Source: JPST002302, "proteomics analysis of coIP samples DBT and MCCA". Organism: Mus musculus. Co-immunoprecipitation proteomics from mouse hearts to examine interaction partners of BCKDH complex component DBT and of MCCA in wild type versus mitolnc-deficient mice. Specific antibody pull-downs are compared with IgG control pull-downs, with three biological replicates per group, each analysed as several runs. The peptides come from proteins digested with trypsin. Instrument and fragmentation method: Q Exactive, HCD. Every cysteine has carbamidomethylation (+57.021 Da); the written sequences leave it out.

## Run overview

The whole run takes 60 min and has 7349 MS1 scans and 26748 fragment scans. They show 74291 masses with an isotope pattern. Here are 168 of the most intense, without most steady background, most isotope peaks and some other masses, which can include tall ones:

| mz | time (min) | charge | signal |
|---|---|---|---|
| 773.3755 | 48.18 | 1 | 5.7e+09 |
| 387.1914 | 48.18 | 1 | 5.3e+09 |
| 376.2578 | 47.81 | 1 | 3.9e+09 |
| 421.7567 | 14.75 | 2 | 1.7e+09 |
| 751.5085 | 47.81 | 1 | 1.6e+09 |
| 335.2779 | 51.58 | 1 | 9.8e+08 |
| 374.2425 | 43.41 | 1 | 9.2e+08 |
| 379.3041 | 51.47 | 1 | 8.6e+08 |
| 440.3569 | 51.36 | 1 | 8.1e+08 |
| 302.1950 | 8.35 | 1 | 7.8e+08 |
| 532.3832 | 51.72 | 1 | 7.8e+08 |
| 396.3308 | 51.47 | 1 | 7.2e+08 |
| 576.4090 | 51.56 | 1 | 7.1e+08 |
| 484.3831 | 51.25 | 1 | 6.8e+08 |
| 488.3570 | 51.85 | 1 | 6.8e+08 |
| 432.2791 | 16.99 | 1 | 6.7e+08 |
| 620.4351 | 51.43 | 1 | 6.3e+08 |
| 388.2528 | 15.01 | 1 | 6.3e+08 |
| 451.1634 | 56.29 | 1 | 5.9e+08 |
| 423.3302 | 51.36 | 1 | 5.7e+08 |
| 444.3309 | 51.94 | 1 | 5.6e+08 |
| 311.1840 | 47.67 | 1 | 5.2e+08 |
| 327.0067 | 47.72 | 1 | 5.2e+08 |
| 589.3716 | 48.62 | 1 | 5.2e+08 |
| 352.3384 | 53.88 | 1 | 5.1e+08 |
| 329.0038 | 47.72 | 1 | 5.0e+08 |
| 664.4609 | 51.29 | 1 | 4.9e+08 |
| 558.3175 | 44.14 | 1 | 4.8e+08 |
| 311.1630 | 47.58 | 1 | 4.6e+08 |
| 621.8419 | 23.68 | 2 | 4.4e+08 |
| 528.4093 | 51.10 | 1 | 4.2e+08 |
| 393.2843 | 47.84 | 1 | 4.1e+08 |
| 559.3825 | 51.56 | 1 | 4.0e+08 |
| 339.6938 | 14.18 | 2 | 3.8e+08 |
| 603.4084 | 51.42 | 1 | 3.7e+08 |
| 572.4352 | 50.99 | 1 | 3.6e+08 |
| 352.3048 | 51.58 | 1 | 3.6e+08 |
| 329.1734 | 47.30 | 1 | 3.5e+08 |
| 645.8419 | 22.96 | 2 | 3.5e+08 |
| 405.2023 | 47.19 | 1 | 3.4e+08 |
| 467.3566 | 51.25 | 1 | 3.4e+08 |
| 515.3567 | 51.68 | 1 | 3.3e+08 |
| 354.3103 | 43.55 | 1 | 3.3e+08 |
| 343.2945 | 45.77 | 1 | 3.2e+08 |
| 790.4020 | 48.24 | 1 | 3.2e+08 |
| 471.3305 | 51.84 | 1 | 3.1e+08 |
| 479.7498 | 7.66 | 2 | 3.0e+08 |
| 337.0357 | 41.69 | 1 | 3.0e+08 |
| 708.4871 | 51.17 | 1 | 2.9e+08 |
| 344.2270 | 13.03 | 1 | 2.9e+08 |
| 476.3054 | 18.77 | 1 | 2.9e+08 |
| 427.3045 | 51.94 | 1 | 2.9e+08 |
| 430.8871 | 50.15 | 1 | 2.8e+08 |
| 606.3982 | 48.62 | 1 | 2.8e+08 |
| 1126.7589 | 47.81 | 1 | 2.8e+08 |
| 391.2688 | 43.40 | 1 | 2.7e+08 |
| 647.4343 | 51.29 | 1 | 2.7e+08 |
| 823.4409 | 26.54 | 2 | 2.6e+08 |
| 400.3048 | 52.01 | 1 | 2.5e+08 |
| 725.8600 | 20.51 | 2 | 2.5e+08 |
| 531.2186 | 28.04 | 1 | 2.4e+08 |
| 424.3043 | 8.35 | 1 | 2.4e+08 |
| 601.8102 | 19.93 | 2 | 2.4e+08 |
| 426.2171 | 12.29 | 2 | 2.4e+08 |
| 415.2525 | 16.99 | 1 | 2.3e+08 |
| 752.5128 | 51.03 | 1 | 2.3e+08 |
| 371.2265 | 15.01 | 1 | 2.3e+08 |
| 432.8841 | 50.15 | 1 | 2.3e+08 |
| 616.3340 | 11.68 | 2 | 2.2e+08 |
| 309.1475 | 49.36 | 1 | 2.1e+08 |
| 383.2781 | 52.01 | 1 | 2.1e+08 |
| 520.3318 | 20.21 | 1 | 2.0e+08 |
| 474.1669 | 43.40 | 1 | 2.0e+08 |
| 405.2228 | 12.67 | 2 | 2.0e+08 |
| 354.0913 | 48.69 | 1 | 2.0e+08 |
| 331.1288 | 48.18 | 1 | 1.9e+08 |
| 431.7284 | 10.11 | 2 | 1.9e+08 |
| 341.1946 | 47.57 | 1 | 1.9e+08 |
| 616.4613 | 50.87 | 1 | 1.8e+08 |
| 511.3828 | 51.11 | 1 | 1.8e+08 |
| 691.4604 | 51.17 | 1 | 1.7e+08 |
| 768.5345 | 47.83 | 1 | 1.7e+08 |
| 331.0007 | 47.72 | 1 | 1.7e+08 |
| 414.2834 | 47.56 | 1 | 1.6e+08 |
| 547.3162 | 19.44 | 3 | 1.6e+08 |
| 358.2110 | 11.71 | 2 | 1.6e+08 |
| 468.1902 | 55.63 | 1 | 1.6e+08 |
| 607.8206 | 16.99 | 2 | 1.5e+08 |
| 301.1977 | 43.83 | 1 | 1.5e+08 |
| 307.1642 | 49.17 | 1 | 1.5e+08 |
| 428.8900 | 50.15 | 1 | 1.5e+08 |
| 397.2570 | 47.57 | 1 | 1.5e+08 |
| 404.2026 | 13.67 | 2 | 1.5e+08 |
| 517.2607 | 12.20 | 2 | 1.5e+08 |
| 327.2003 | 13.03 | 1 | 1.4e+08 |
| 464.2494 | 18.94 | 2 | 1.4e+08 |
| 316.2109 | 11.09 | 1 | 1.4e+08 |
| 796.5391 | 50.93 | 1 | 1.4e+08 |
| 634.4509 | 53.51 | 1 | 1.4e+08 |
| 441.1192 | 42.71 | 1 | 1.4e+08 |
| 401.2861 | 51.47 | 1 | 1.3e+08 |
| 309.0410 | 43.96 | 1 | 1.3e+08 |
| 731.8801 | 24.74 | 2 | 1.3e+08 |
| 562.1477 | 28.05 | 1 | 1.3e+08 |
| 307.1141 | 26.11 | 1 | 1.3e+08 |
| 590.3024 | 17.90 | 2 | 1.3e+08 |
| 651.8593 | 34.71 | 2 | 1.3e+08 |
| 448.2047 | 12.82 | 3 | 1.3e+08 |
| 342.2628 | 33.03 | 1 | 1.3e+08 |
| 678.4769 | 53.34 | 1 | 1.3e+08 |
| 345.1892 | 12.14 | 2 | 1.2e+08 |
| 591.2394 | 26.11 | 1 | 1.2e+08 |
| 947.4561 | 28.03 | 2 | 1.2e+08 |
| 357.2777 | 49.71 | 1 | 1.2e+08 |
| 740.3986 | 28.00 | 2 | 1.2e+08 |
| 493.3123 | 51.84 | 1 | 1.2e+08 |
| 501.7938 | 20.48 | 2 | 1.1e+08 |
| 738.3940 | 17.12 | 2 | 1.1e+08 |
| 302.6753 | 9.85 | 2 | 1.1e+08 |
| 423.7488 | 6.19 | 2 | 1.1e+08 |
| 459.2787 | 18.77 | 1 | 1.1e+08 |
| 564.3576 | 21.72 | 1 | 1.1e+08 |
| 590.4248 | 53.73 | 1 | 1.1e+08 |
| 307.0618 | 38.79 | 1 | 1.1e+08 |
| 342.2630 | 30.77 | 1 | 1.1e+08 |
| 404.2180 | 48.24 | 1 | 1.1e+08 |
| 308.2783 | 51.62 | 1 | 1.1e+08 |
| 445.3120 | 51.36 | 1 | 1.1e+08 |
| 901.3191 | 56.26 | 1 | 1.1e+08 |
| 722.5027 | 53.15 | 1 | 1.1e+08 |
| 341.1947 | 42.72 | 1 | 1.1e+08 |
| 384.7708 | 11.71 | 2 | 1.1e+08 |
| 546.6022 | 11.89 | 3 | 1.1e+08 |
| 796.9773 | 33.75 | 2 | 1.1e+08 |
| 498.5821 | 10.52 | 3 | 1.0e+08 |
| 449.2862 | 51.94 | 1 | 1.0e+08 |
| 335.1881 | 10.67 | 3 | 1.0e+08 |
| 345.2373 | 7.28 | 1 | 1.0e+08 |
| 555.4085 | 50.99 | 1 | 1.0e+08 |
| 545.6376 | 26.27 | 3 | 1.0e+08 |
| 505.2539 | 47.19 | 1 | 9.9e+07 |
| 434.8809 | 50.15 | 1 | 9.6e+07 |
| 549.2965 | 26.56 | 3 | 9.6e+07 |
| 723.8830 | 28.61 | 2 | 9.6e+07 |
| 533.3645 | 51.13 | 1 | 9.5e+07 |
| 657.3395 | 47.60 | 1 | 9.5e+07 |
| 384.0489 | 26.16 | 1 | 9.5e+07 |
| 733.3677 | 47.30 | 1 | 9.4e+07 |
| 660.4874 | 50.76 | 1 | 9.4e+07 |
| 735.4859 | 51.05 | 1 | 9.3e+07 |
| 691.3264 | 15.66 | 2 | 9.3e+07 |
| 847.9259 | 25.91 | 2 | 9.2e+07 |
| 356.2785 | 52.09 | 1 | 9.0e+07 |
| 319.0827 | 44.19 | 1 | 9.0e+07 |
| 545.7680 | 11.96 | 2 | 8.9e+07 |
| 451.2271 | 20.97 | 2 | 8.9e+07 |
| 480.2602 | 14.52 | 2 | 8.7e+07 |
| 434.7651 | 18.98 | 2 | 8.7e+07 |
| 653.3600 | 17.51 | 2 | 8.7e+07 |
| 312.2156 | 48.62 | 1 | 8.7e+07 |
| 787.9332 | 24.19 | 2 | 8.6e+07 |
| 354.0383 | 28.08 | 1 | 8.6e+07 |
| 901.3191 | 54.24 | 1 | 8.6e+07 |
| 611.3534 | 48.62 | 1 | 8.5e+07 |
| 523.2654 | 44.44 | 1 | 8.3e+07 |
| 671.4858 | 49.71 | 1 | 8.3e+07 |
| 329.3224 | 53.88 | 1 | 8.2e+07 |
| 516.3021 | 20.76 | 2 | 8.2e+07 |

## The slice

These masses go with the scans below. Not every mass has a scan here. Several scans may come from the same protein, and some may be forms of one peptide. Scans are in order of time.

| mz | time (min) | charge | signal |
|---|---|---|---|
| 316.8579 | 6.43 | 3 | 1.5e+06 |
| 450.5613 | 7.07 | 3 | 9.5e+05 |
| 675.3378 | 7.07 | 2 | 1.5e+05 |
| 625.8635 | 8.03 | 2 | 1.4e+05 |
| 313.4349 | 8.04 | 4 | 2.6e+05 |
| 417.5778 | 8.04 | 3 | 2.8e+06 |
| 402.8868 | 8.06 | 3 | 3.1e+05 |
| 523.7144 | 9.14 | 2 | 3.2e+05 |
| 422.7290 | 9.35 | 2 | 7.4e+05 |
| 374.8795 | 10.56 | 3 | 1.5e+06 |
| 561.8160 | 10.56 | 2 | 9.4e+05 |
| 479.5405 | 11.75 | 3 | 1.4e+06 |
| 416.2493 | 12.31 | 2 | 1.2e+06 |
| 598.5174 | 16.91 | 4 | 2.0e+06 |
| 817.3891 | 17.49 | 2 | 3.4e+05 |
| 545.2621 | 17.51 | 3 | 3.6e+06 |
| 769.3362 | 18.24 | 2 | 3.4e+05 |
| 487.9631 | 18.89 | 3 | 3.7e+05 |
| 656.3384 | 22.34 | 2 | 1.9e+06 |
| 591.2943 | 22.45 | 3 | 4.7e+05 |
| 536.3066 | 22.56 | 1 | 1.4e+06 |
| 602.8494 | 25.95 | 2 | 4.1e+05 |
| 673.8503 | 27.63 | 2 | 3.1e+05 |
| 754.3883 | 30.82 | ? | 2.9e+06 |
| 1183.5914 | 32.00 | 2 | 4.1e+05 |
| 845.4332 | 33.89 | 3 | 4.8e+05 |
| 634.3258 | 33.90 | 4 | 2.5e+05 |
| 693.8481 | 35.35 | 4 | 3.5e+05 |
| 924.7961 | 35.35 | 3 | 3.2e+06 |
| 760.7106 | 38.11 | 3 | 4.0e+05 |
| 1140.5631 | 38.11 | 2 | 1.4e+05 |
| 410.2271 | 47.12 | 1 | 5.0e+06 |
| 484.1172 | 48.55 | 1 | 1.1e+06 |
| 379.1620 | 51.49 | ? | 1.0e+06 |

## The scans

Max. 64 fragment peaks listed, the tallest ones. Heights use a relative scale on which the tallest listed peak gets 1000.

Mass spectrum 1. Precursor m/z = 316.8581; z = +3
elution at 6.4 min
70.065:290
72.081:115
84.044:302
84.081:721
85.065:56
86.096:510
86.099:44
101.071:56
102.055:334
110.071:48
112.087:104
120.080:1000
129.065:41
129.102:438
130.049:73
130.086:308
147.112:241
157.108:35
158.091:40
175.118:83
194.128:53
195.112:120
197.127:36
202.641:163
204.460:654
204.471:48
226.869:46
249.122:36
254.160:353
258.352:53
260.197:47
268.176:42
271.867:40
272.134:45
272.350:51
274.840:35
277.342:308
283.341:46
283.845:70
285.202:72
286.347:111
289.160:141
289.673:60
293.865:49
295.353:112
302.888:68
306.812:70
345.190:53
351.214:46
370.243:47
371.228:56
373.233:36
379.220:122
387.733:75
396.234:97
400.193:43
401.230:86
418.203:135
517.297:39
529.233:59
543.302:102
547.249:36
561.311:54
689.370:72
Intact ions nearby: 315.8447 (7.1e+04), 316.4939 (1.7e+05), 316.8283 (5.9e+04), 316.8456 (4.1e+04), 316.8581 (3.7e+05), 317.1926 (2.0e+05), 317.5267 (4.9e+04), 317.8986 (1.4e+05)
Call: RKFEQLK
Assignment confidence: 99%
Other contenders: none found
Source protein: Polyadenylate-binding protein (Pabpc4, Q6PHQ9)
Peak identities:
m/z 84.044: imm(E-H2O)
m/z 84.081: imm(K-NH3)
m/z 86.096: imm(L/I)
m/z 101.071: imm(Q)
m/z 102.055: imm(E)
m/z 112.087: imm(R-NH3)
m/z 120.080: imm(F)
m/z 129.102: y1-H2O
m/z 130.086: y1-NH3
m/z 147.112: y1
m/z 260.197: y2
m/z 268.176: b2-NH3
m/z 285.202: b2
m/z 345.190: b5 2+
m/z 370.243: y3-H2O
m/z 371.228: y3-NH3
m/z 387.733: y6-H2O 2+
m/z 517.297: y4
m/z 543.302: b4-H2O
m/z 561.311: b4
m/z 689.370: b5

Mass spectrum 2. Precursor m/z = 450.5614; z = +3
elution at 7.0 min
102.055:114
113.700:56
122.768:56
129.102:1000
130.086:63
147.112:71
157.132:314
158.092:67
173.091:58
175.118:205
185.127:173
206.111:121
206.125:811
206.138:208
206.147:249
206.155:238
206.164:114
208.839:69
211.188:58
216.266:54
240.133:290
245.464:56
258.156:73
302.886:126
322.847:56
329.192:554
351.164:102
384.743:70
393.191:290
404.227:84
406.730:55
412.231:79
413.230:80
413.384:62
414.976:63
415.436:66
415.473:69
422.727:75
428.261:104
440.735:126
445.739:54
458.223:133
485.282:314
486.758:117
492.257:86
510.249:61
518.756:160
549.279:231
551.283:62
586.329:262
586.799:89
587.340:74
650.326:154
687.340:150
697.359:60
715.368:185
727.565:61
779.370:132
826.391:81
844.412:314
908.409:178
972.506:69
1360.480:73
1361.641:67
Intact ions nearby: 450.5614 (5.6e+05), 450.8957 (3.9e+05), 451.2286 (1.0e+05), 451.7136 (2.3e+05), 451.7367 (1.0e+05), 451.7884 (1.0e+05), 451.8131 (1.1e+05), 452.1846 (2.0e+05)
Call: LAEKEETGVAM(+15.99)R
Assignment confidence: 99%
Other contenders: none found
Source protein: Protein-glutamine gamma-glutamyltransferase 2 (Tgm2, P21981)
Peak identities:
m/z 102.055: imm(E)
m/z 157.132: a2
m/z 158.092: y1-NH3
m/z 175.118: y1
m/z 185.127: b2
m/z 258.156: y2-CH4SO
m/z 329.192: y3-CH4SO
m/z 393.191: y3
m/z 428.261: y4-CH4SO
m/z 458.223: int. AEKE
m/z 485.282: y5-CH4SO
m/z 486.758: y9-CH4SO 2+
m/z 492.257: y4
m/z 518.756: y9 2+
m/z 549.279: y5
m/z 586.329: y6-CH4SO
m/z 650.326: y6
m/z 715.368: y7-CH4SO
m/z 779.370: y7
m/z 844.412: y8-CH4SO
m/z 908.409: y8
m/z 972.506: y9-CH4SO

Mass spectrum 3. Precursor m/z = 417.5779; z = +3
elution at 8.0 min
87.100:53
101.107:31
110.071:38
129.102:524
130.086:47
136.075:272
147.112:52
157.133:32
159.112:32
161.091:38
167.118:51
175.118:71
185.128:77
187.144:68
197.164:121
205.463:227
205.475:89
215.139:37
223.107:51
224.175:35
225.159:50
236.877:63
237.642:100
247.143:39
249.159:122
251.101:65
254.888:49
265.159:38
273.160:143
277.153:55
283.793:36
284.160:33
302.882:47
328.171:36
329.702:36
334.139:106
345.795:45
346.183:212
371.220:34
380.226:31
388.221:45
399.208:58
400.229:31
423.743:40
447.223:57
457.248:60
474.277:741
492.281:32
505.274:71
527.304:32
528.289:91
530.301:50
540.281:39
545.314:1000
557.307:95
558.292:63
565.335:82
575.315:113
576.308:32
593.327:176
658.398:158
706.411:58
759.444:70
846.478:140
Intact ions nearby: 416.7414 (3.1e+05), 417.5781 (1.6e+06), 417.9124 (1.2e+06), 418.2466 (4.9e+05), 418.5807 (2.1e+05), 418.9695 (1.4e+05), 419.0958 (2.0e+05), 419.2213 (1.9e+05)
Call: KIYSTLAGNRK
Assignment confidence: 99%
Other contenders: none found
Source protein: Electrogenic aspartate/glutamate antiporter SLC25A13, mitochondrial (Slc25a13, Q9QXX4)
Peak identities:
m/z 101.107: a1
m/z 129.102: y1-H2O
m/z 130.086: y1-NH3
m/z 136.075: imm(Y)
m/z 147.112: y1
m/z 157.133: int. LA-CO
m/z 185.128: int. LA
m/z 187.144: int. TL-CO
m/z 215.139: int. TL
m/z 223.107: int. YS-CO
m/z 224.175: b2-H2O
m/z 225.159: b2-NH3
m/z 237.642: y4 2+
m/z 249.159: int. IY-CO
m/z 251.101: int. YS
m/z 273.160: y5 2+
m/z 277.153: int. IY
m/z 328.171: int. GNR
m/z 329.702: y6 2+
m/z 371.220: y7-H2O 2+
m/z 380.226: y7 2+
m/z 388.221: b3-NH3
m/z 399.208: int. AGNR
m/z 400.229: y3-NH3
m/z 423.743: y8 2+
m/z 457.248: y4-NH3
m/z 474.277: y4
m/z 492.281: b4
m/z 505.274: y9 2+
m/z 528.289: y5-NH3
m/z 545.314: y5
m/z 565.335: a5
m/z 575.315: b5-H2O
m/z 593.327: b5
m/z 658.398: y6
m/z 706.411: b6
m/z 759.444: y7
m/z 846.478: y8

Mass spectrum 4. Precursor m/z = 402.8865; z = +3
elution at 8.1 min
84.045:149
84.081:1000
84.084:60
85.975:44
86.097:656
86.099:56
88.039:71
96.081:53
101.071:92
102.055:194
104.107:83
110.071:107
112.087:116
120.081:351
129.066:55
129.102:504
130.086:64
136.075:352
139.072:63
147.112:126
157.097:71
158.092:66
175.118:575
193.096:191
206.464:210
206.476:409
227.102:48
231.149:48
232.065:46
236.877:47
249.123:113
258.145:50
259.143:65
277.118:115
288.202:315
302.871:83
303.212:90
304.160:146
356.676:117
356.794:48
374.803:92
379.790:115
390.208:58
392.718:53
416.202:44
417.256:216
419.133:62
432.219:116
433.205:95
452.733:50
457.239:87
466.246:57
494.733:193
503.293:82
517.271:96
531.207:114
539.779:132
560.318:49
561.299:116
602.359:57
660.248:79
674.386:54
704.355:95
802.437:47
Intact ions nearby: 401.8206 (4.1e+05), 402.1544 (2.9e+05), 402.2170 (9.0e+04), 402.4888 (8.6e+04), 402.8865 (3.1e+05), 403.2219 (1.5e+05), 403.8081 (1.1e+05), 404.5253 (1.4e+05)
Call: KFEQLKQ(+0.98)ER
Assignment confidence: 95%
Other contenders: none found
Source protein: Polyadenylate-binding protein (Pabpc4, Q6PHQ9)
Peak identities:
m/z 84.045: imm(E-H2O)
m/z 84.081: imm(K-NH3)
m/z 86.097: imm(L/I)
m/z 101.071: imm(Q)
m/z 102.055: imm(E)
m/z 112.087: imm(R-NH3)
m/z 120.081: imm(F)
m/z 158.092: y1-NH3
m/z 175.118: y1
m/z 259.143: b2-NH3
m/z 304.160: y2
m/z 392.718: y6-H2O 2+
m/z 433.205: y3
m/z 457.239: y7-H2O 2+
m/z 466.246: y7 2+
m/z 539.779: y8 2+
m/z 561.299: y4
m/z 674.386: y5
m/z 802.437: y6

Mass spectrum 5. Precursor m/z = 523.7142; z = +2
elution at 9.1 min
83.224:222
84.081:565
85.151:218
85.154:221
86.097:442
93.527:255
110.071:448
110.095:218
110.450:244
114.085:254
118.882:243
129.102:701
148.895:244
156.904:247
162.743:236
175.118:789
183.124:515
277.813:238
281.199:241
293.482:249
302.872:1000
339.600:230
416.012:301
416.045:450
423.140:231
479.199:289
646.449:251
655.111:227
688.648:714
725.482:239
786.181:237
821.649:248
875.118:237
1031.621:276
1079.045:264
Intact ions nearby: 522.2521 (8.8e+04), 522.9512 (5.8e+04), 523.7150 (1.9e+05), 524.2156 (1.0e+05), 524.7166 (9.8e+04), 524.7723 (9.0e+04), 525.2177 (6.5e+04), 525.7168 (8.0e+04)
Call: not identified

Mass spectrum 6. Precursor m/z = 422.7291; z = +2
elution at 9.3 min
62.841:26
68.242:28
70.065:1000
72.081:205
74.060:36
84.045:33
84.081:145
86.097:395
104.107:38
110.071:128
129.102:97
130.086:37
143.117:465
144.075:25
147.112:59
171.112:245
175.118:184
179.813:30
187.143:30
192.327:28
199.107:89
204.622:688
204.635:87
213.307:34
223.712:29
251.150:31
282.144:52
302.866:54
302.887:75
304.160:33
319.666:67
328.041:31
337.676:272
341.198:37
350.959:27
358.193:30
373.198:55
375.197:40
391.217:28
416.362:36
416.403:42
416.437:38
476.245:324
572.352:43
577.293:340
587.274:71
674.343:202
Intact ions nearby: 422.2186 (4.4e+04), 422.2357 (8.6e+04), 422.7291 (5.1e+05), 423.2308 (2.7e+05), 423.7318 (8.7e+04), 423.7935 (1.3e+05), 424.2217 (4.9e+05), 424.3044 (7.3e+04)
Call: GLPTTAQ(+0.98)R
Assignment confidence: 99%
Other contenders: none found
Source protein: Polyadenylate-binding protein (Pabpc4, Q6PHQ9)
Peak identities:
m/z 70.065: imm(P)
m/z 74.060: imm(T)
m/z 86.097: imm(L/I)
m/z 143.117: a2
m/z 171.112: b2
m/z 175.118: y1
m/z 199.107: int. PT
m/z 304.160: y2
m/z 337.676: y6 2+
m/z 375.197: y3
m/z 476.245: y4
m/z 577.293: y5
m/z 674.343: y6

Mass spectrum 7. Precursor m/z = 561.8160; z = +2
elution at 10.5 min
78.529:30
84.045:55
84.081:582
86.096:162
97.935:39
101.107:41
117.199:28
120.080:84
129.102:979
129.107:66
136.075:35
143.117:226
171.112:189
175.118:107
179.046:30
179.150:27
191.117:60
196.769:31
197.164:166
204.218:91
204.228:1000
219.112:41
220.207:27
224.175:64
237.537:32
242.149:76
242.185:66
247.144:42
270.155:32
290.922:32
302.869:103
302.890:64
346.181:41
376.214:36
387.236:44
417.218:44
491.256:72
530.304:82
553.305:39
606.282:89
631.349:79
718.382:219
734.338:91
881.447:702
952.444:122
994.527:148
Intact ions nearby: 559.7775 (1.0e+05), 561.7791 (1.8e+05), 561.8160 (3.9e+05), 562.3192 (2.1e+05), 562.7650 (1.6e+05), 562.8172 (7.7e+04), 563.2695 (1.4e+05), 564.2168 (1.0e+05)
Against scan 3, the neutral mass is about 128.09 Da lighter. Shifted by that mass: scan 3's y4 to 346.181 (y3 here), y5 to 417.218 (y4 here), y6 to 530.304 (y5 here), y7 to 631.349 (y6 here), y8 to 718.382 (y7 here).
Call: KIYSTLAGNR
Assignment confidence: 99%
Other contenders: none found
Source protein: Electrogenic aspartate/glutamate antiporter SLC25A13, mitochondrial (Slc25a13, Q9QXX4)
Peak identities:
m/z 84.081: imm(K-NH3)
m/z 86.096: imm(L/I)
m/z 101.107: a1
m/z 136.075: imm(Y)
m/z 175.118: y1
m/z 224.175: b2-H2O
m/z 242.149: int. LAG
m/z 242.185: b2
m/z 346.181: y3
m/z 387.236: b3-H2O
m/z 417.218: y4
m/z 530.304: y5
m/z 553.305: parent-NH3 2+
m/z 631.349: y6
m/z 718.382: y7
m/z 881.447: y8
m/z 994.527: y9

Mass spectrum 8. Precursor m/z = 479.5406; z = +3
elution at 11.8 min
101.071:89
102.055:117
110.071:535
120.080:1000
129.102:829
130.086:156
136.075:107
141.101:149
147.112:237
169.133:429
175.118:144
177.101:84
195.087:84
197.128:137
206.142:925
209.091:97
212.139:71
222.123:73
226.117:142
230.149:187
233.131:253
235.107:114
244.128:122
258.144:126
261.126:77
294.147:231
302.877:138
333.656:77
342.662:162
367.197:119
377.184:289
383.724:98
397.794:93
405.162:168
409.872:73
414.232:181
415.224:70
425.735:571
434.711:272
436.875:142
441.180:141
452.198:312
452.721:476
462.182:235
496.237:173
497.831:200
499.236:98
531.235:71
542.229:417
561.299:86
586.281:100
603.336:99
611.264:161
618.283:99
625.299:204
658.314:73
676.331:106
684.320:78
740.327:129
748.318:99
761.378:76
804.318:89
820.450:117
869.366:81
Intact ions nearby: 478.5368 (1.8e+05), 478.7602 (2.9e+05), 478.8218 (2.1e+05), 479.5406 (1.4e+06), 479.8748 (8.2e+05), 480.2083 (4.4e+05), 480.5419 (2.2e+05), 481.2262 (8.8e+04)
Call: M(+15.99)LDKEDFTMM(+31.99)K
Assignment confidence: 45%
Other contenders: M(+15.99)LDKEDFTM(+31.99)MK 25%
Source protein: Glycogen [starch] synthase, muscle (Gys1, Q9Z1E4), if the peptide is right
Peak identities (top candidate):
m/z 102.055: imm(E)
m/z 120.080: imm(F)
m/z 129.102: y1-H2O
m/z 130.086: y1-NH3
m/z 147.112: y1
m/z 197.128: b2-CH4SO
m/z 233.131: a2
m/z 261.126: b2
m/z 441.180: y3
m/z 531.235: y8 2+
m/z 542.229: y4
m/z 684.320: b6-CH4SO
m/z 748.318: b6
m/z 804.318: y6

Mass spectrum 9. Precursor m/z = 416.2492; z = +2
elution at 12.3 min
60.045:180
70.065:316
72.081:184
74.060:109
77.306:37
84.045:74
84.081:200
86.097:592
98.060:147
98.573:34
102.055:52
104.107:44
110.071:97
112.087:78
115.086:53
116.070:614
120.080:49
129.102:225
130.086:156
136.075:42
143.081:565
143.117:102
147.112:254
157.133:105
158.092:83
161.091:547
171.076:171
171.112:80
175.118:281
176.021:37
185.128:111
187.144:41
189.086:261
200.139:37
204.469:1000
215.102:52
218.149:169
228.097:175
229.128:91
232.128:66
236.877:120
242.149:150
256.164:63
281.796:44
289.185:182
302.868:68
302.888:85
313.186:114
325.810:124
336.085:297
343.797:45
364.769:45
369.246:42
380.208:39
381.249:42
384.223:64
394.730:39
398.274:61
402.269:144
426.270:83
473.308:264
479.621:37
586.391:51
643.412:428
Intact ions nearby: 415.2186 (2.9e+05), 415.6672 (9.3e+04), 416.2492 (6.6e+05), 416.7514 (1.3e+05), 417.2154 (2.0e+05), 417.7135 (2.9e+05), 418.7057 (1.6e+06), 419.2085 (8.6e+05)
Call: STGLALAAK
Assignment confidence: 99%
Other contenders: none found
Source protein: Myosin light chain kinase 3 (Mylk3, Q3UIZ8)
Peak identities:
m/z 60.045: a1
m/z 74.060: imm(T)
m/z 84.081: imm(K-NH3)
m/z 86.097: imm(L/I)
m/z 129.102: y1-H2O
m/z 130.086: y1-NH3
m/z 147.112: y1
m/z 161.091: a2
m/z 171.076: b2-H2O
m/z 189.086: b2
m/z 200.139: y2-H2O
m/z 218.149: y2
m/z 228.097: b3-H2O
m/z 242.149: int. GLA
m/z 256.164: int. ALA
m/z 289.185: y3
m/z 369.246: int. LALA
m/z 402.269: y4
m/z 473.308: y5
m/z 586.391: y6
m/z 643.412: y7

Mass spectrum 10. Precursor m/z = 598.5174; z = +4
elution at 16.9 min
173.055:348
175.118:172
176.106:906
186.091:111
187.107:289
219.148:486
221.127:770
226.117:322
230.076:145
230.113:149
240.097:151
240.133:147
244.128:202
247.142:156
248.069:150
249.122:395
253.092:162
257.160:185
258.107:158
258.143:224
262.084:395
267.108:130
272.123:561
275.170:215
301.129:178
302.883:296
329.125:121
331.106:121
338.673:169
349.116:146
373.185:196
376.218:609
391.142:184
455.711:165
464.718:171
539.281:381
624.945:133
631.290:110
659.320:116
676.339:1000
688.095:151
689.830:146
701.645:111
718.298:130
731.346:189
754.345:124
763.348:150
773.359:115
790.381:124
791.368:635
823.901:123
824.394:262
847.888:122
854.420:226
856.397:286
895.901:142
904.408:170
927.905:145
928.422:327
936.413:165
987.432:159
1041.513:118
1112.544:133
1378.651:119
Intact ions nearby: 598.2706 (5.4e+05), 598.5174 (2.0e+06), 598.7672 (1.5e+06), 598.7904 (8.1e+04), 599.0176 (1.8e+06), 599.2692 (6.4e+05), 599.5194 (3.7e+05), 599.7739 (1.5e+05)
Call: GDVFTCSVM(+15.99)HEALHN(+0.98)HYTQK
Assignment confidence: 98%
Other contenders: none found
Peak identities:
m/z 173.055: b2
m/z 187.107: int. SV
m/z 219.148: int. VF-CO
m/z 221.127: int. FT-CO
m/z 226.117: y5 3+
m/z 230.113: int. TQ
m/z 244.128: a3
m/z 247.142: int. VF
m/z 248.069: int. CS
m/z 249.122: int. FT
m/z 253.092: int. HN(+0.98)
m/z 257.160: y2-H2O
m/z 258.143: y2-NH3
m/z 262.084: int. TC
m/z 267.108: int. HE
m/z 272.123: b3
m/z 275.170: y2
m/z 301.129: int. HY
m/z 331.106: int. TCS-H2O
m/z 338.673: y5 2+
m/z 349.116: int. TCS
m/z 376.218: y3
m/z 455.711: y7-H2O 2+
m/z 464.718: y7 2+
m/z 539.281: y4
m/z 659.320: y5-NH3
m/z 676.339: y5
m/z 689.830: y11 2+
m/z 731.346: y12-CH4SO 2+
m/z 754.345: y12-H2O 2+
m/z 763.348: y12 2+
m/z 773.359: y6-H2O
m/z 791.368: y6
m/z 824.394: y14-CH4SO 2+
m/z 847.888: y14-NH3 2+
m/z 856.397: y14 2+
m/z 904.408: y15-CH4SO 2+
m/z 927.905: y15-NH3 2+
m/z 928.422: y7
m/z 936.413: y15 2+
m/z 1041.513: y8
m/z 1112.544: y9
m/z 1378.651: y11

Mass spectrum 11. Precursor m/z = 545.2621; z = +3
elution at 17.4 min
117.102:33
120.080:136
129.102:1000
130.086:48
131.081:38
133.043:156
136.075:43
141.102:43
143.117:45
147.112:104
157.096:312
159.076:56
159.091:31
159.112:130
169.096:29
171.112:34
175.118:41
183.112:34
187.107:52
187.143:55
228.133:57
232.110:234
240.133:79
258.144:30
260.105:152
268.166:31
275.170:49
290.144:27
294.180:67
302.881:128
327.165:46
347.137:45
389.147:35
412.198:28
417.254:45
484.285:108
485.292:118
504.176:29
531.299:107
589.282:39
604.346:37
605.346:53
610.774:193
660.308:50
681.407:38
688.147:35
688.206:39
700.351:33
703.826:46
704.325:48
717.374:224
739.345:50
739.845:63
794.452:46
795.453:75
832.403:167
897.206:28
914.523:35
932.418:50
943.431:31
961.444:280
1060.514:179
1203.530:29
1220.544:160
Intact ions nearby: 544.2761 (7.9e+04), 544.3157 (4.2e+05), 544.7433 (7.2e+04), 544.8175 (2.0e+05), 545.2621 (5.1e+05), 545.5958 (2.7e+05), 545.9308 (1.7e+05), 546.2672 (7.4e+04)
Call: GVASVCVEDWNNRK
Assignment confidence: 99%
Other contenders: none found
Source protein: Immunoglobulin heavy constant mu (Ighm, P01872)
Peak identities:
m/z 129.102: a2
m/z 130.086: y1-NH3
m/z 131.081: int. AS-CO
m/z 133.043: imm(C(cam))
m/z 143.117: int. VA-CO
m/z 147.112: y1
m/z 157.096: b2
m/z 159.076: int. AS
m/z 159.091: imm(W)
m/z 159.112: int. SV-CO
m/z 169.096: int. SV-H2O
m/z 171.112: int. VA
m/z 187.107: int. SV
m/z 228.133: b3
m/z 232.110: int. VC-CO
m/z 240.133: int. VAS-H2O
m/z 258.144: int. VAS
m/z 260.105: int. VC
m/z 347.137: int. SVC
m/z 389.147: int. CVE
m/z 417.254: y3
m/z 504.176: int. CVED
m/z 531.299: y4
m/z 610.774: y9 2+
m/z 660.308: y10 2+
m/z 700.351: y5-NH3
m/z 703.826: y11 2+
m/z 704.325: y11 2+ iso1
m/z 717.374: y5
m/z 739.345: y12 2+
m/z 739.845: y12 2+ iso1
m/z 832.403: y6
m/z 943.431: y7-H2O
m/z 961.444: y7
m/z 1060.514: y8
m/z 1220.544: y9

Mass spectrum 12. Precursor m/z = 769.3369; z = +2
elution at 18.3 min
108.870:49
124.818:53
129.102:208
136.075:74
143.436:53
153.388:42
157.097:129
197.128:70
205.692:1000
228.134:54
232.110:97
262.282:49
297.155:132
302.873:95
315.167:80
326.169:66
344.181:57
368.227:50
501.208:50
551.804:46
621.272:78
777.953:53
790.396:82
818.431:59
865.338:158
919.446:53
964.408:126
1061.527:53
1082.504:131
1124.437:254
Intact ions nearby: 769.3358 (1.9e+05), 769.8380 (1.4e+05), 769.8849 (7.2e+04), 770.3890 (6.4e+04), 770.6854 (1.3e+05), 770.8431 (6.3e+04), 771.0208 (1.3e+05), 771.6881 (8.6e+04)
Relative to scan 11, this peptide measures about 96.11 Da lighter. The peaks in common include scan 11's b2 and b3. Shifted by that mass: that scan's y5 to 621.272 (y4 here), y7 to 865.338 (y6 here), y8 to 964.408 (y7 here), y9 to 1124.437 (y8 here).
Call: GVASVCVEDW(+31.99)NNR
Assignment confidence: 85%
Other contenders: none found
Source protein: Immunoglobulin heavy constant mu (Ighm, P01872)
Peak identities:
m/z 129.102: a2
m/z 157.097: b2
m/z 228.134: b3
m/z 297.155: b4-H2O
m/z 315.167: b4
m/z 621.272: y4
m/z 865.338: y6
m/z 964.408: y7
m/z 1124.437: y8

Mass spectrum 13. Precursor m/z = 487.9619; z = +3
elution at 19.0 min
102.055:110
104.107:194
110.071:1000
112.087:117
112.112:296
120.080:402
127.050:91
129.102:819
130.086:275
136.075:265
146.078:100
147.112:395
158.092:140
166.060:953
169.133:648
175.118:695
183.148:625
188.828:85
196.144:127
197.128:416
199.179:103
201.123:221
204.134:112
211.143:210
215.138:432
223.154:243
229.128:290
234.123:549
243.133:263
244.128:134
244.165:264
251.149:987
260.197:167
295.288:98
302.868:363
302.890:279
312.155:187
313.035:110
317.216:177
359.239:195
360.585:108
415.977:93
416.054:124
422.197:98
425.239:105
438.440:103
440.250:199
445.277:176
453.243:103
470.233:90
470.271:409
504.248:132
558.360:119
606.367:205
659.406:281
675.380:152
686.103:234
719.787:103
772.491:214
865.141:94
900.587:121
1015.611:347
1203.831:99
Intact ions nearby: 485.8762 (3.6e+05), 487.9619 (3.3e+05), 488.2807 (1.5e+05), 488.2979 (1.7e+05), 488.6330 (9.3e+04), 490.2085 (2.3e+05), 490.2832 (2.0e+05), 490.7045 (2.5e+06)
Call: IHPVDKLTIQGLK
Assignment confidence: 99%
Other contenders: none found
Source protein: Aconitate hydratase, mitochondrial (Aco2, Q99KI0)
Peak identities:
m/z 110.071: imm(H)
m/z 129.102: y1-H2O
m/z 130.086: y1-NH3
m/z 147.112: y1
m/z 215.138: b4-H2O 2+
m/z 223.154: a2
m/z 251.149: b2
m/z 260.197: y2
m/z 312.155: int. PVD
m/z 317.216: y3
m/z 440.250: int. PVDK
m/z 445.277: y4
m/z 558.360: y5
m/z 606.367: y11 2+
m/z 659.406: y6
m/z 772.491: y7
m/z 900.587: y8
m/z 1015.611: y9

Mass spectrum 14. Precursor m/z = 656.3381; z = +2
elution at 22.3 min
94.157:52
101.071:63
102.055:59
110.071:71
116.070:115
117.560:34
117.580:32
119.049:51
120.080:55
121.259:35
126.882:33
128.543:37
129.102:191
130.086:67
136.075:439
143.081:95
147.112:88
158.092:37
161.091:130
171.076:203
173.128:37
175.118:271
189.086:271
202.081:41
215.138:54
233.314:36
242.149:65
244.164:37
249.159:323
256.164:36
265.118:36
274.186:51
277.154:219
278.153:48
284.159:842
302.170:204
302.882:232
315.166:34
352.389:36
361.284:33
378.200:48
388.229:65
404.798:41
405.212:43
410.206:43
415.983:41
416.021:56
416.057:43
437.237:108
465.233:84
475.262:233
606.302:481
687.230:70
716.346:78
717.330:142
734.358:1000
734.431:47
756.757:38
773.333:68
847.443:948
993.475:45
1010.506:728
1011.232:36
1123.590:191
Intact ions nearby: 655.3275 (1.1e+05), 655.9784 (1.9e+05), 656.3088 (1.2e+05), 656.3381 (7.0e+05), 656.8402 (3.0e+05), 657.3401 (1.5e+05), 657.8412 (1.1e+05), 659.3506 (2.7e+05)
Call: STLYLQMSNVR
Assignment confidence: 99%
Other contenders: none found
Source protein: Immunoglobulin heavy variable 11-1 (Ighv11-1, A0A075B5R6)
Peak identities:
m/z 101.071: imm(Q)
m/z 136.075: imm(Y)
m/z 158.092: y1-NH3
m/z 161.091: a2
m/z 171.076: b2-H2O
m/z 175.118: y1
m/z 189.086: b2
m/z 202.081: int. SN
m/z 215.138: int. TL
m/z 242.149: int. LQ
m/z 249.159: int. LY-CO
m/z 274.186: y2
m/z 277.154: int. LY
m/z 284.159: b3-H2O
m/z 302.170: b3
m/z 378.200: int. TLY
m/z 388.229: y3
m/z 405.212: int. YLQ
m/z 437.237: a4
m/z 465.233: b4
m/z 475.262: y4
m/z 606.302: y5
m/z 716.346: y6-H2O
m/z 717.330: y6-NH3
m/z 734.358: y6
m/z 847.443: y7
m/z 993.475: y8-NH3
m/z 1010.506: y8
m/z 1123.590: y9

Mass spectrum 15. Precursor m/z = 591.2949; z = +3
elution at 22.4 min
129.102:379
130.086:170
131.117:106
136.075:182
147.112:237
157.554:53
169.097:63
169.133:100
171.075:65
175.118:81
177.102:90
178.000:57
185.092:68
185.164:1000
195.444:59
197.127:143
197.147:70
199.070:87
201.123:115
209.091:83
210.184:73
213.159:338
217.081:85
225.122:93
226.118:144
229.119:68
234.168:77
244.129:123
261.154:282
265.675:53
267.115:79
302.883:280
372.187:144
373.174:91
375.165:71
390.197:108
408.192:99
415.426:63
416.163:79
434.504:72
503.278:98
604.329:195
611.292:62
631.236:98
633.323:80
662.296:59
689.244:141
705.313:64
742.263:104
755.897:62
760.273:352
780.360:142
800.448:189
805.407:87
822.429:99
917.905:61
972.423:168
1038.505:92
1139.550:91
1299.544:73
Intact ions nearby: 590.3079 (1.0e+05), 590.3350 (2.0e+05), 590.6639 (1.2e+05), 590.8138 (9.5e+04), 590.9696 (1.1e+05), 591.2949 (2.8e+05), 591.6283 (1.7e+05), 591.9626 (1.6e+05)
Call: LVESGFTTDPVTIENK + a sodium ion in place of a proton (+21.982 Da) (site open)
Assignment confidence: 90%
Other contenders: none found
Source protein: Immunoglobulin heavy constant mu (Ighm, P01872)
Peak identities:
m/z 129.102: y1-H2O
m/z 130.086: y1-NH3
m/z 147.112: y1
m/z 169.133: int. PV-CO
m/z 185.164: a2
m/z 197.127: int. PV
m/z 199.070: int. ES-H2O
m/z 201.123: int. VT
m/z 213.159: b2
m/z 217.081: int. ES
m/z 229.119: int. VE
m/z 244.129: y2-NH3
m/z 261.154: y2
m/z 372.187: y3-H2O
m/z 373.174: y3-NH3
m/z 390.197: y3
m/z 503.278: y4
m/z 604.329: y5
m/z 633.323: b6
m/z 780.360: y14 2+
m/z 800.448: y7
m/z 972.423: b9
m/z 1038.505: y9
m/z 1139.550: y10

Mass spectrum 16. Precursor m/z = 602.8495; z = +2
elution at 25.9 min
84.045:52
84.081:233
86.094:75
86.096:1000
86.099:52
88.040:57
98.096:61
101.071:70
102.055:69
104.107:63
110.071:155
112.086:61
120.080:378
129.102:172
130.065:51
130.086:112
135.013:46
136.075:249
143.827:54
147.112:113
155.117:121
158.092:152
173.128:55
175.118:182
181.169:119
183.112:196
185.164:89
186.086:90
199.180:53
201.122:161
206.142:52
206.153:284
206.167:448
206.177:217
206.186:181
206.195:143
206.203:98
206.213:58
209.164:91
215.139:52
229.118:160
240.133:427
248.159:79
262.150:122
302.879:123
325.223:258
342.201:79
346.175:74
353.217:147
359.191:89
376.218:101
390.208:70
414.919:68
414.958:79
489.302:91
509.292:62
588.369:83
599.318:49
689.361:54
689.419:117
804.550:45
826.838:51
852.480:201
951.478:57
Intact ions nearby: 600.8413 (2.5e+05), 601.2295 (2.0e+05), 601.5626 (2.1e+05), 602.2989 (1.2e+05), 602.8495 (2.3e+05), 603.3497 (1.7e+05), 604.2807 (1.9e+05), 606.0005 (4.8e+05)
Call: (+26.02)-VGGIYTVLQTK
Assignment confidence: 90%
Other contenders: none found
Source protein: Glycogen [starch] synthase, muscle (Gys1, Q9Z1E4)
Peak identities:
m/z 84.045: imm(Q-NH3)
m/z 84.081: imm(K-NH3)
m/z 86.096: imm(L/I)
m/z 98.096: a1
m/z 101.071: imm(Q)
m/z 129.102: y1-H2O
m/z 130.086: y1-NH3
m/z 136.075: imm(Y)
m/z 147.112: y1
m/z 155.117: a2
m/z 183.112: b2
m/z 240.133: b3
m/z 248.159: y2
m/z 325.223: a4
m/z 353.217: b4
m/z 359.191: y3-NH3
m/z 376.218: y3
m/z 489.302: y4
m/z 588.369: y5
m/z 599.318: b6-H2O
m/z 689.419: y6
m/z 852.480: y7

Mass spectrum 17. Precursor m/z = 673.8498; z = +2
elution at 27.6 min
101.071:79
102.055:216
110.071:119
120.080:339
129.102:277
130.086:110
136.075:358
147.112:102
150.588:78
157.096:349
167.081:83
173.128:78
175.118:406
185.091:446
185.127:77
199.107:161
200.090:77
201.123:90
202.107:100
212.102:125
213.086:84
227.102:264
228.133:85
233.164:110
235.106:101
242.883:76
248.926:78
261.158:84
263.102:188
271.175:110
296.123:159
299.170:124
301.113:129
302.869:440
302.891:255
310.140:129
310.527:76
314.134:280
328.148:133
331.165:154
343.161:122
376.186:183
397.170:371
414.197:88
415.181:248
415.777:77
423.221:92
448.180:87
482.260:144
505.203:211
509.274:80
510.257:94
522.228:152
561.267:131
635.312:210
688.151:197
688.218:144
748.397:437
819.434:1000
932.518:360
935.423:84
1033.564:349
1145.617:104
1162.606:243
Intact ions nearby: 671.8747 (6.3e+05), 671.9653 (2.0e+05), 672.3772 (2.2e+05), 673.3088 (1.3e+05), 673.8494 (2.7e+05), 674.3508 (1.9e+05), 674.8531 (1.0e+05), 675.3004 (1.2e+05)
Call: SPETIALIW(+31.99)ER
Assignment confidence: 90%
Other contenders: none found
Source protein: Acetyl-coenzyme A synthetase 2-like, mitochondrial (Acss1, Q99NB1)
Peak identities:
m/z 102.055: imm(E)
m/z 157.096: a2
m/z 167.081: b2-H2O
m/z 175.118: y1
m/z 185.091: b2
m/z 185.127: int. IA
m/z 199.107: int. PE-CO
m/z 227.102: int. PE
m/z 296.123: b3-H2O
m/z 310.140: int. PET-H2O
m/z 314.134: b3
m/z 328.148: int. PET
m/z 397.170: b4-H2O
m/z 415.181: b4
m/z 505.203: y3-NH3
m/z 510.257: b5-H2O
m/z 522.228: y3
m/z 635.312: y4
m/z 748.397: y5
m/z 819.434: y6
m/z 932.518: y7
m/z 1033.564: y8
m/z 1162.606: y9

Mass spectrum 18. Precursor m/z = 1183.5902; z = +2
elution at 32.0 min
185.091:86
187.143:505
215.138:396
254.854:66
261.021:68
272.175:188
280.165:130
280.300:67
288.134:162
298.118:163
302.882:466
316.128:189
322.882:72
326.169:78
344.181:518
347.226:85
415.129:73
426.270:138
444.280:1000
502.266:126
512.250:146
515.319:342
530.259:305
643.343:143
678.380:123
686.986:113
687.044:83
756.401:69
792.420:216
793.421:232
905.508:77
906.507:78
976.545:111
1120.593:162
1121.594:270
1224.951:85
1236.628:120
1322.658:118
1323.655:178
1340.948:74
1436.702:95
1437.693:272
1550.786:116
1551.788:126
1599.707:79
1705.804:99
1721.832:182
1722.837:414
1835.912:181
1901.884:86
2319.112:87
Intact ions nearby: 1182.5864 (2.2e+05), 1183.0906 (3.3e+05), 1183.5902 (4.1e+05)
Call: TLEWIGDINSDGSAINYAPSIK at M+2
Assignment confidence: 75%
Other contenders: TLEWIGDIN(+0.98)SDGSAINYAPSIK at M+1 20%
Source protein: Immunoglobulin heavy variable 11-1 (Ighv11-1, A0A075B5R6)
Peak identities (top candidate):
m/z 185.091: int. PS
m/z 187.143: a2
m/z 215.138: b2
m/z 288.134: int. EW-CO
m/z 298.118: int. EW-H2O
m/z 316.128: int. EW
m/z 326.169: b3-H2O
m/z 344.181: b3
m/z 347.226: y3
m/z 426.270: y4-H2O
m/z 444.280: y4
m/z 502.266: a4
m/z 512.250: b4-H2O
m/z 515.319: y5
m/z 530.259: b4
m/z 643.343: b5
m/z 678.380: y6
m/z 792.420: y7
m/z 793.421: y7 iso1
m/z 905.508: y8
m/z 906.507: y8 iso1
m/z 976.545: y9
m/z 1120.593: y11
m/z 1121.594: y11 iso1
m/z 1322.658: y13
m/z 1323.655: y13 iso1
m/z 1436.702: y14
m/z 1437.693: y14 iso1
m/z 1721.832: y17
m/z 1722.837: y17 iso1

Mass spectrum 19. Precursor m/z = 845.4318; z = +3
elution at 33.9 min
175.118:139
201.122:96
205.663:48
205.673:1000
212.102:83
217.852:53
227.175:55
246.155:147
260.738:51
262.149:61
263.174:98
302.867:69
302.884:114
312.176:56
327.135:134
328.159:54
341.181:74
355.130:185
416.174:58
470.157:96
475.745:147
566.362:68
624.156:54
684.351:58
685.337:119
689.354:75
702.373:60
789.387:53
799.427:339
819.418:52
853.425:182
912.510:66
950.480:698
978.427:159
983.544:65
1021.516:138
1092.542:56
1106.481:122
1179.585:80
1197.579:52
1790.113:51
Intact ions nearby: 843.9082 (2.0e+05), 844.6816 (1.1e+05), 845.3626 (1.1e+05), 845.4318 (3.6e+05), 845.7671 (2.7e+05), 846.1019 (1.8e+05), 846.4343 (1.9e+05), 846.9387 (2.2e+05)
Call: LSSAAEAAIVVLDDSAAPPAPFEHR
Assignment confidence: 90%
Other contenders: none found
Source protein: Myosin light chain kinase 3 (Mylk3, Q3UIZ8)
Peak identities:
m/z 175.118: y1
m/z 201.122: b2
m/z 312.176: y2
m/z 341.181: b4-H2O
m/z 475.745: y8 2+
m/z 685.337: y5
m/z 853.425: y7
m/z 950.480: y8
m/z 1021.516: y9
m/z 1179.585: y11

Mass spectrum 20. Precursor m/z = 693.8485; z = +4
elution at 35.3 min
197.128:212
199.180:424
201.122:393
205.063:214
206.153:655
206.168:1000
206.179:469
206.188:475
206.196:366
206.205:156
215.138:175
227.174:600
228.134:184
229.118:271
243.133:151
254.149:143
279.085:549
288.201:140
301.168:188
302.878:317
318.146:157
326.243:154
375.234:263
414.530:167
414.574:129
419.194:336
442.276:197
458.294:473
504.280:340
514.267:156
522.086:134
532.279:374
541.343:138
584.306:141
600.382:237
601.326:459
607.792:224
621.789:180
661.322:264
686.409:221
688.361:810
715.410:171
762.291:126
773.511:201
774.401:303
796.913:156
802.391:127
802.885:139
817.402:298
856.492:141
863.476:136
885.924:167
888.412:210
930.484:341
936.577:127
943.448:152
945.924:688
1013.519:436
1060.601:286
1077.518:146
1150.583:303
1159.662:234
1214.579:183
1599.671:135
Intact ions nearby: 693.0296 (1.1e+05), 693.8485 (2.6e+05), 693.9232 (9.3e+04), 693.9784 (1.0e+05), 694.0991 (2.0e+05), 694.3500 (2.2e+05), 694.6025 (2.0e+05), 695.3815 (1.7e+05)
Call: ITGM(+15.99)LLEIDNSELLHM(+15.99)LESPESLR
Assignment confidence: 99%
Other contenders: none found
Source protein: Polyadenylate-binding protein (Pabpc4, Q6PHQ9)
Peak identities:
m/z 197.128: b2-H2O
m/z 215.138: b2
m/z 254.149: b3-H2O
m/z 288.201: y2
m/z 301.168: y5 2+
m/z 318.146: int. GM(+15.99)L
m/z 375.234: y3
m/z 419.194: b4
m/z 504.280: y4
m/z 514.267: b5-H2O
m/z 532.279: b5
m/z 584.306: y5-NH3
m/z 601.326: y5
m/z 607.792: y10 2+
m/z 688.361: y6
m/z 774.401: b7
m/z 817.402: y7
m/z 930.484: y8
m/z 943.448: y16 2+
m/z 1013.519: y9-CH4SO
m/z 1077.518: y9
m/z 1150.583: y10-CH4SO
m/z 1214.579: y10

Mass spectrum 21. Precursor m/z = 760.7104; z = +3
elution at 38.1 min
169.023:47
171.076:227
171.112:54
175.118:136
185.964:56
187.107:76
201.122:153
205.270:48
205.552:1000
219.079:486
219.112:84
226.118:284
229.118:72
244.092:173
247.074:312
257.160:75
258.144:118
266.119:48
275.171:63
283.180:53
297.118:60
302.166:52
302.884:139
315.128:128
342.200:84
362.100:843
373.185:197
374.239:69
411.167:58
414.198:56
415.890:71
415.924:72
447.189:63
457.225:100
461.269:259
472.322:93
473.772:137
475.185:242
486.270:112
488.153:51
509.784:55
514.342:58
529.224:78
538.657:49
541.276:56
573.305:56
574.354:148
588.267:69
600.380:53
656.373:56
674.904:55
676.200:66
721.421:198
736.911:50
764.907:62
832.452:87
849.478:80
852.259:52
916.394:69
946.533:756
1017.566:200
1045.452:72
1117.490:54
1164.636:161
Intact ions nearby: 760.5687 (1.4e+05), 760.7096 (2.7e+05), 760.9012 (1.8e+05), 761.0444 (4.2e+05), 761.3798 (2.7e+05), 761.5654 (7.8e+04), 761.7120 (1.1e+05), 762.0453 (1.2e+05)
Call: DMDLIDVNEAFAPQFLSVQK
Assignment confidence: 99%
Other contenders: none found
Source protein: 3-ketoacyl-CoA thiolase, mitochondrial (Acaa2, Q8BWT1)
Peak identities:
m/z 187.107: int. SV
m/z 201.122: int. LS
m/z 219.079: a2
m/z 219.112: int. AF
m/z 226.118: int. PQ
m/z 229.118: int. DL
m/z 244.092: int. NE
m/z 247.074: b2
m/z 257.160: y2-H2O
m/z 258.144: y2-NH3
m/z 275.171: y2
m/z 297.118: int. NEA-H2O
m/z 315.128: int. NEA
m/z 342.200: int. DLI
m/z 362.100: b3
m/z 373.185: int. PQF
m/z 374.239: y3
m/z 414.198: int. VNEA
m/z 447.189: a4
m/z 457.225: int. DLID
m/z 461.269: y4
m/z 473.772: y8 2+
m/z 475.185: b4
m/z 486.270: int. PQFL
m/z 573.305: int. PQFLS
m/z 574.354: y5
m/z 588.267: b5
m/z 721.421: y6
m/z 832.452: y7-NH3
m/z 849.478: y7
m/z 916.394: b8
m/z 946.533: y8
m/z 1017.566: y9
m/z 1045.452: b9
m/z 1164.636: y10

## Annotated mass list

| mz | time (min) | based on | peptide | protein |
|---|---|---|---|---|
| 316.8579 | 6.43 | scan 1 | RKFEQLK | Pabpc4 |
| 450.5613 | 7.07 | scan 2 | LAEKEETGVAM(+15.99)R | Tgm2 |
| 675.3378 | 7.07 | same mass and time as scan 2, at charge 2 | LAEKEETGVAM(+15.99)R | Tgm2 |
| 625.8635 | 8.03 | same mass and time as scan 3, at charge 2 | KIYSTLAGNRK | Slc25a13 |
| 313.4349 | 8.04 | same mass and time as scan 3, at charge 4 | KIYSTLAGNRK | Slc25a13 |
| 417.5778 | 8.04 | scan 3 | KIYSTLAGNRK | Slc25a13 |
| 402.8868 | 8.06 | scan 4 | KFEQLKQ(+0.98)ER | Pabpc4 |
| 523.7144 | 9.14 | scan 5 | unknown | - |
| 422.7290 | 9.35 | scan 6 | GLPTTAQ(+0.98)R | Pabpc4 |
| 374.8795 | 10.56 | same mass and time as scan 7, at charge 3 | KIYSTLAGNR | Slc25a13 |
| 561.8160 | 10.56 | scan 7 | KIYSTLAGNR | Slc25a13 |
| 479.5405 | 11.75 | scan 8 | M(+15.99)LDKEDFTMM(+31.99)K (only a guess) | Gys1, if the peptide is right |
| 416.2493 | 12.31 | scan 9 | STGLALAAK | Mylk3 |
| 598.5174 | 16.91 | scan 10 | GDVFTCSVM(+15.99)HEALHN(+0.98)HYTQK | - |
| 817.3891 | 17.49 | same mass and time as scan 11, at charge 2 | GVASVCVEDWNNRK | Ighm |
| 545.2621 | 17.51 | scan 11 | GVASVCVEDWNNRK | Ighm |
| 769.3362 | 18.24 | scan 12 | GVASVCVEDW(+31.99)NNR | Ighm |
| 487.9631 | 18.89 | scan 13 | IHPVDKLTIQGLK | Aco2 |
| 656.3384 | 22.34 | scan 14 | STLYLQMSNVR | Ighv11-1 |
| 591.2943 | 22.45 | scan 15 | LVESGFTTDPVTIENK + a sodium ion in place of a proton (+21.982 Da) (site open) | Ighm |
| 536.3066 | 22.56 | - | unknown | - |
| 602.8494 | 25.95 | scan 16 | (+26.02)-VGGIYTVLQTK | Gys1 |
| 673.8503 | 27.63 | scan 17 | SPETIALIW(+31.99)ER | Acss1 |
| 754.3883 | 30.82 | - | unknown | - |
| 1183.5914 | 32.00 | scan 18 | TLEWIGDINSDGSAINYAPSIK at M+2 (uncertain) | Ighv11-1 |
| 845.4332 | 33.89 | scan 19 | LSSAAEAAIVVLDDSAAPPAPFEHR | Mylk3 |
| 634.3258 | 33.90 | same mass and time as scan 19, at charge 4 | LSSAAEAAIVVLDDSAAPPAPFEHR | Mylk3 |
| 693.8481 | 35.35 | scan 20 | ITGM(+15.99)LLEIDNSELLHM(+15.99)LESPESLR | Pabpc4 |
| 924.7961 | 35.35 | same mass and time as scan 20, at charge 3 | ITGM(+15.99)LLEIDNSELLHM(+15.99)LESPESLR | Pabpc4 |
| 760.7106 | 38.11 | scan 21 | DMDLIDVNEAFAPQFLSVQK | Acaa2 |
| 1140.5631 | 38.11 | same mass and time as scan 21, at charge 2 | DMDLIDVNEAFAPQFLSVQK | Acaa2 |
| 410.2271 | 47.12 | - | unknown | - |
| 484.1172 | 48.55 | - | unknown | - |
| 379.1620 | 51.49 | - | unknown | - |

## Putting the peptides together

- Scans 1, 4, 6 and 20: 4 peptides of Polyadenylate-binding protein (Pabpc4, Q6PHQ9). These scans cover residues 278-287, 476-483 and 606-629 of its 660 residues.
- Scans 3 and 7: 2 peptides of Electrogenic aspartate/glutamate antiporter SLC25A13, mitochondrial (Slc25a13, Q9QXX4). These scans cover residues 235-245 of its 676 residues.
- Scans 9 and 19: 2 peptides of Myosin light chain kinase 3 (Mylk3, Q3UIZ8). These scans cover residues 452-476 and 512-520 of its 795 residues.
- Scans 11, 12 and 15: 3 peptides of Immunoglobulin heavy constant mu (Ighm, P01872). These scans cover residues 155-170 and 287-300 of its 454 residues.
- Scans 14 and 18: 2 peptides of Immunoglobulin heavy variable 11-1 (Ighv11-1, A0A075B5R6). These scans cover residues 63-84 and 96-106 of its 117 residues.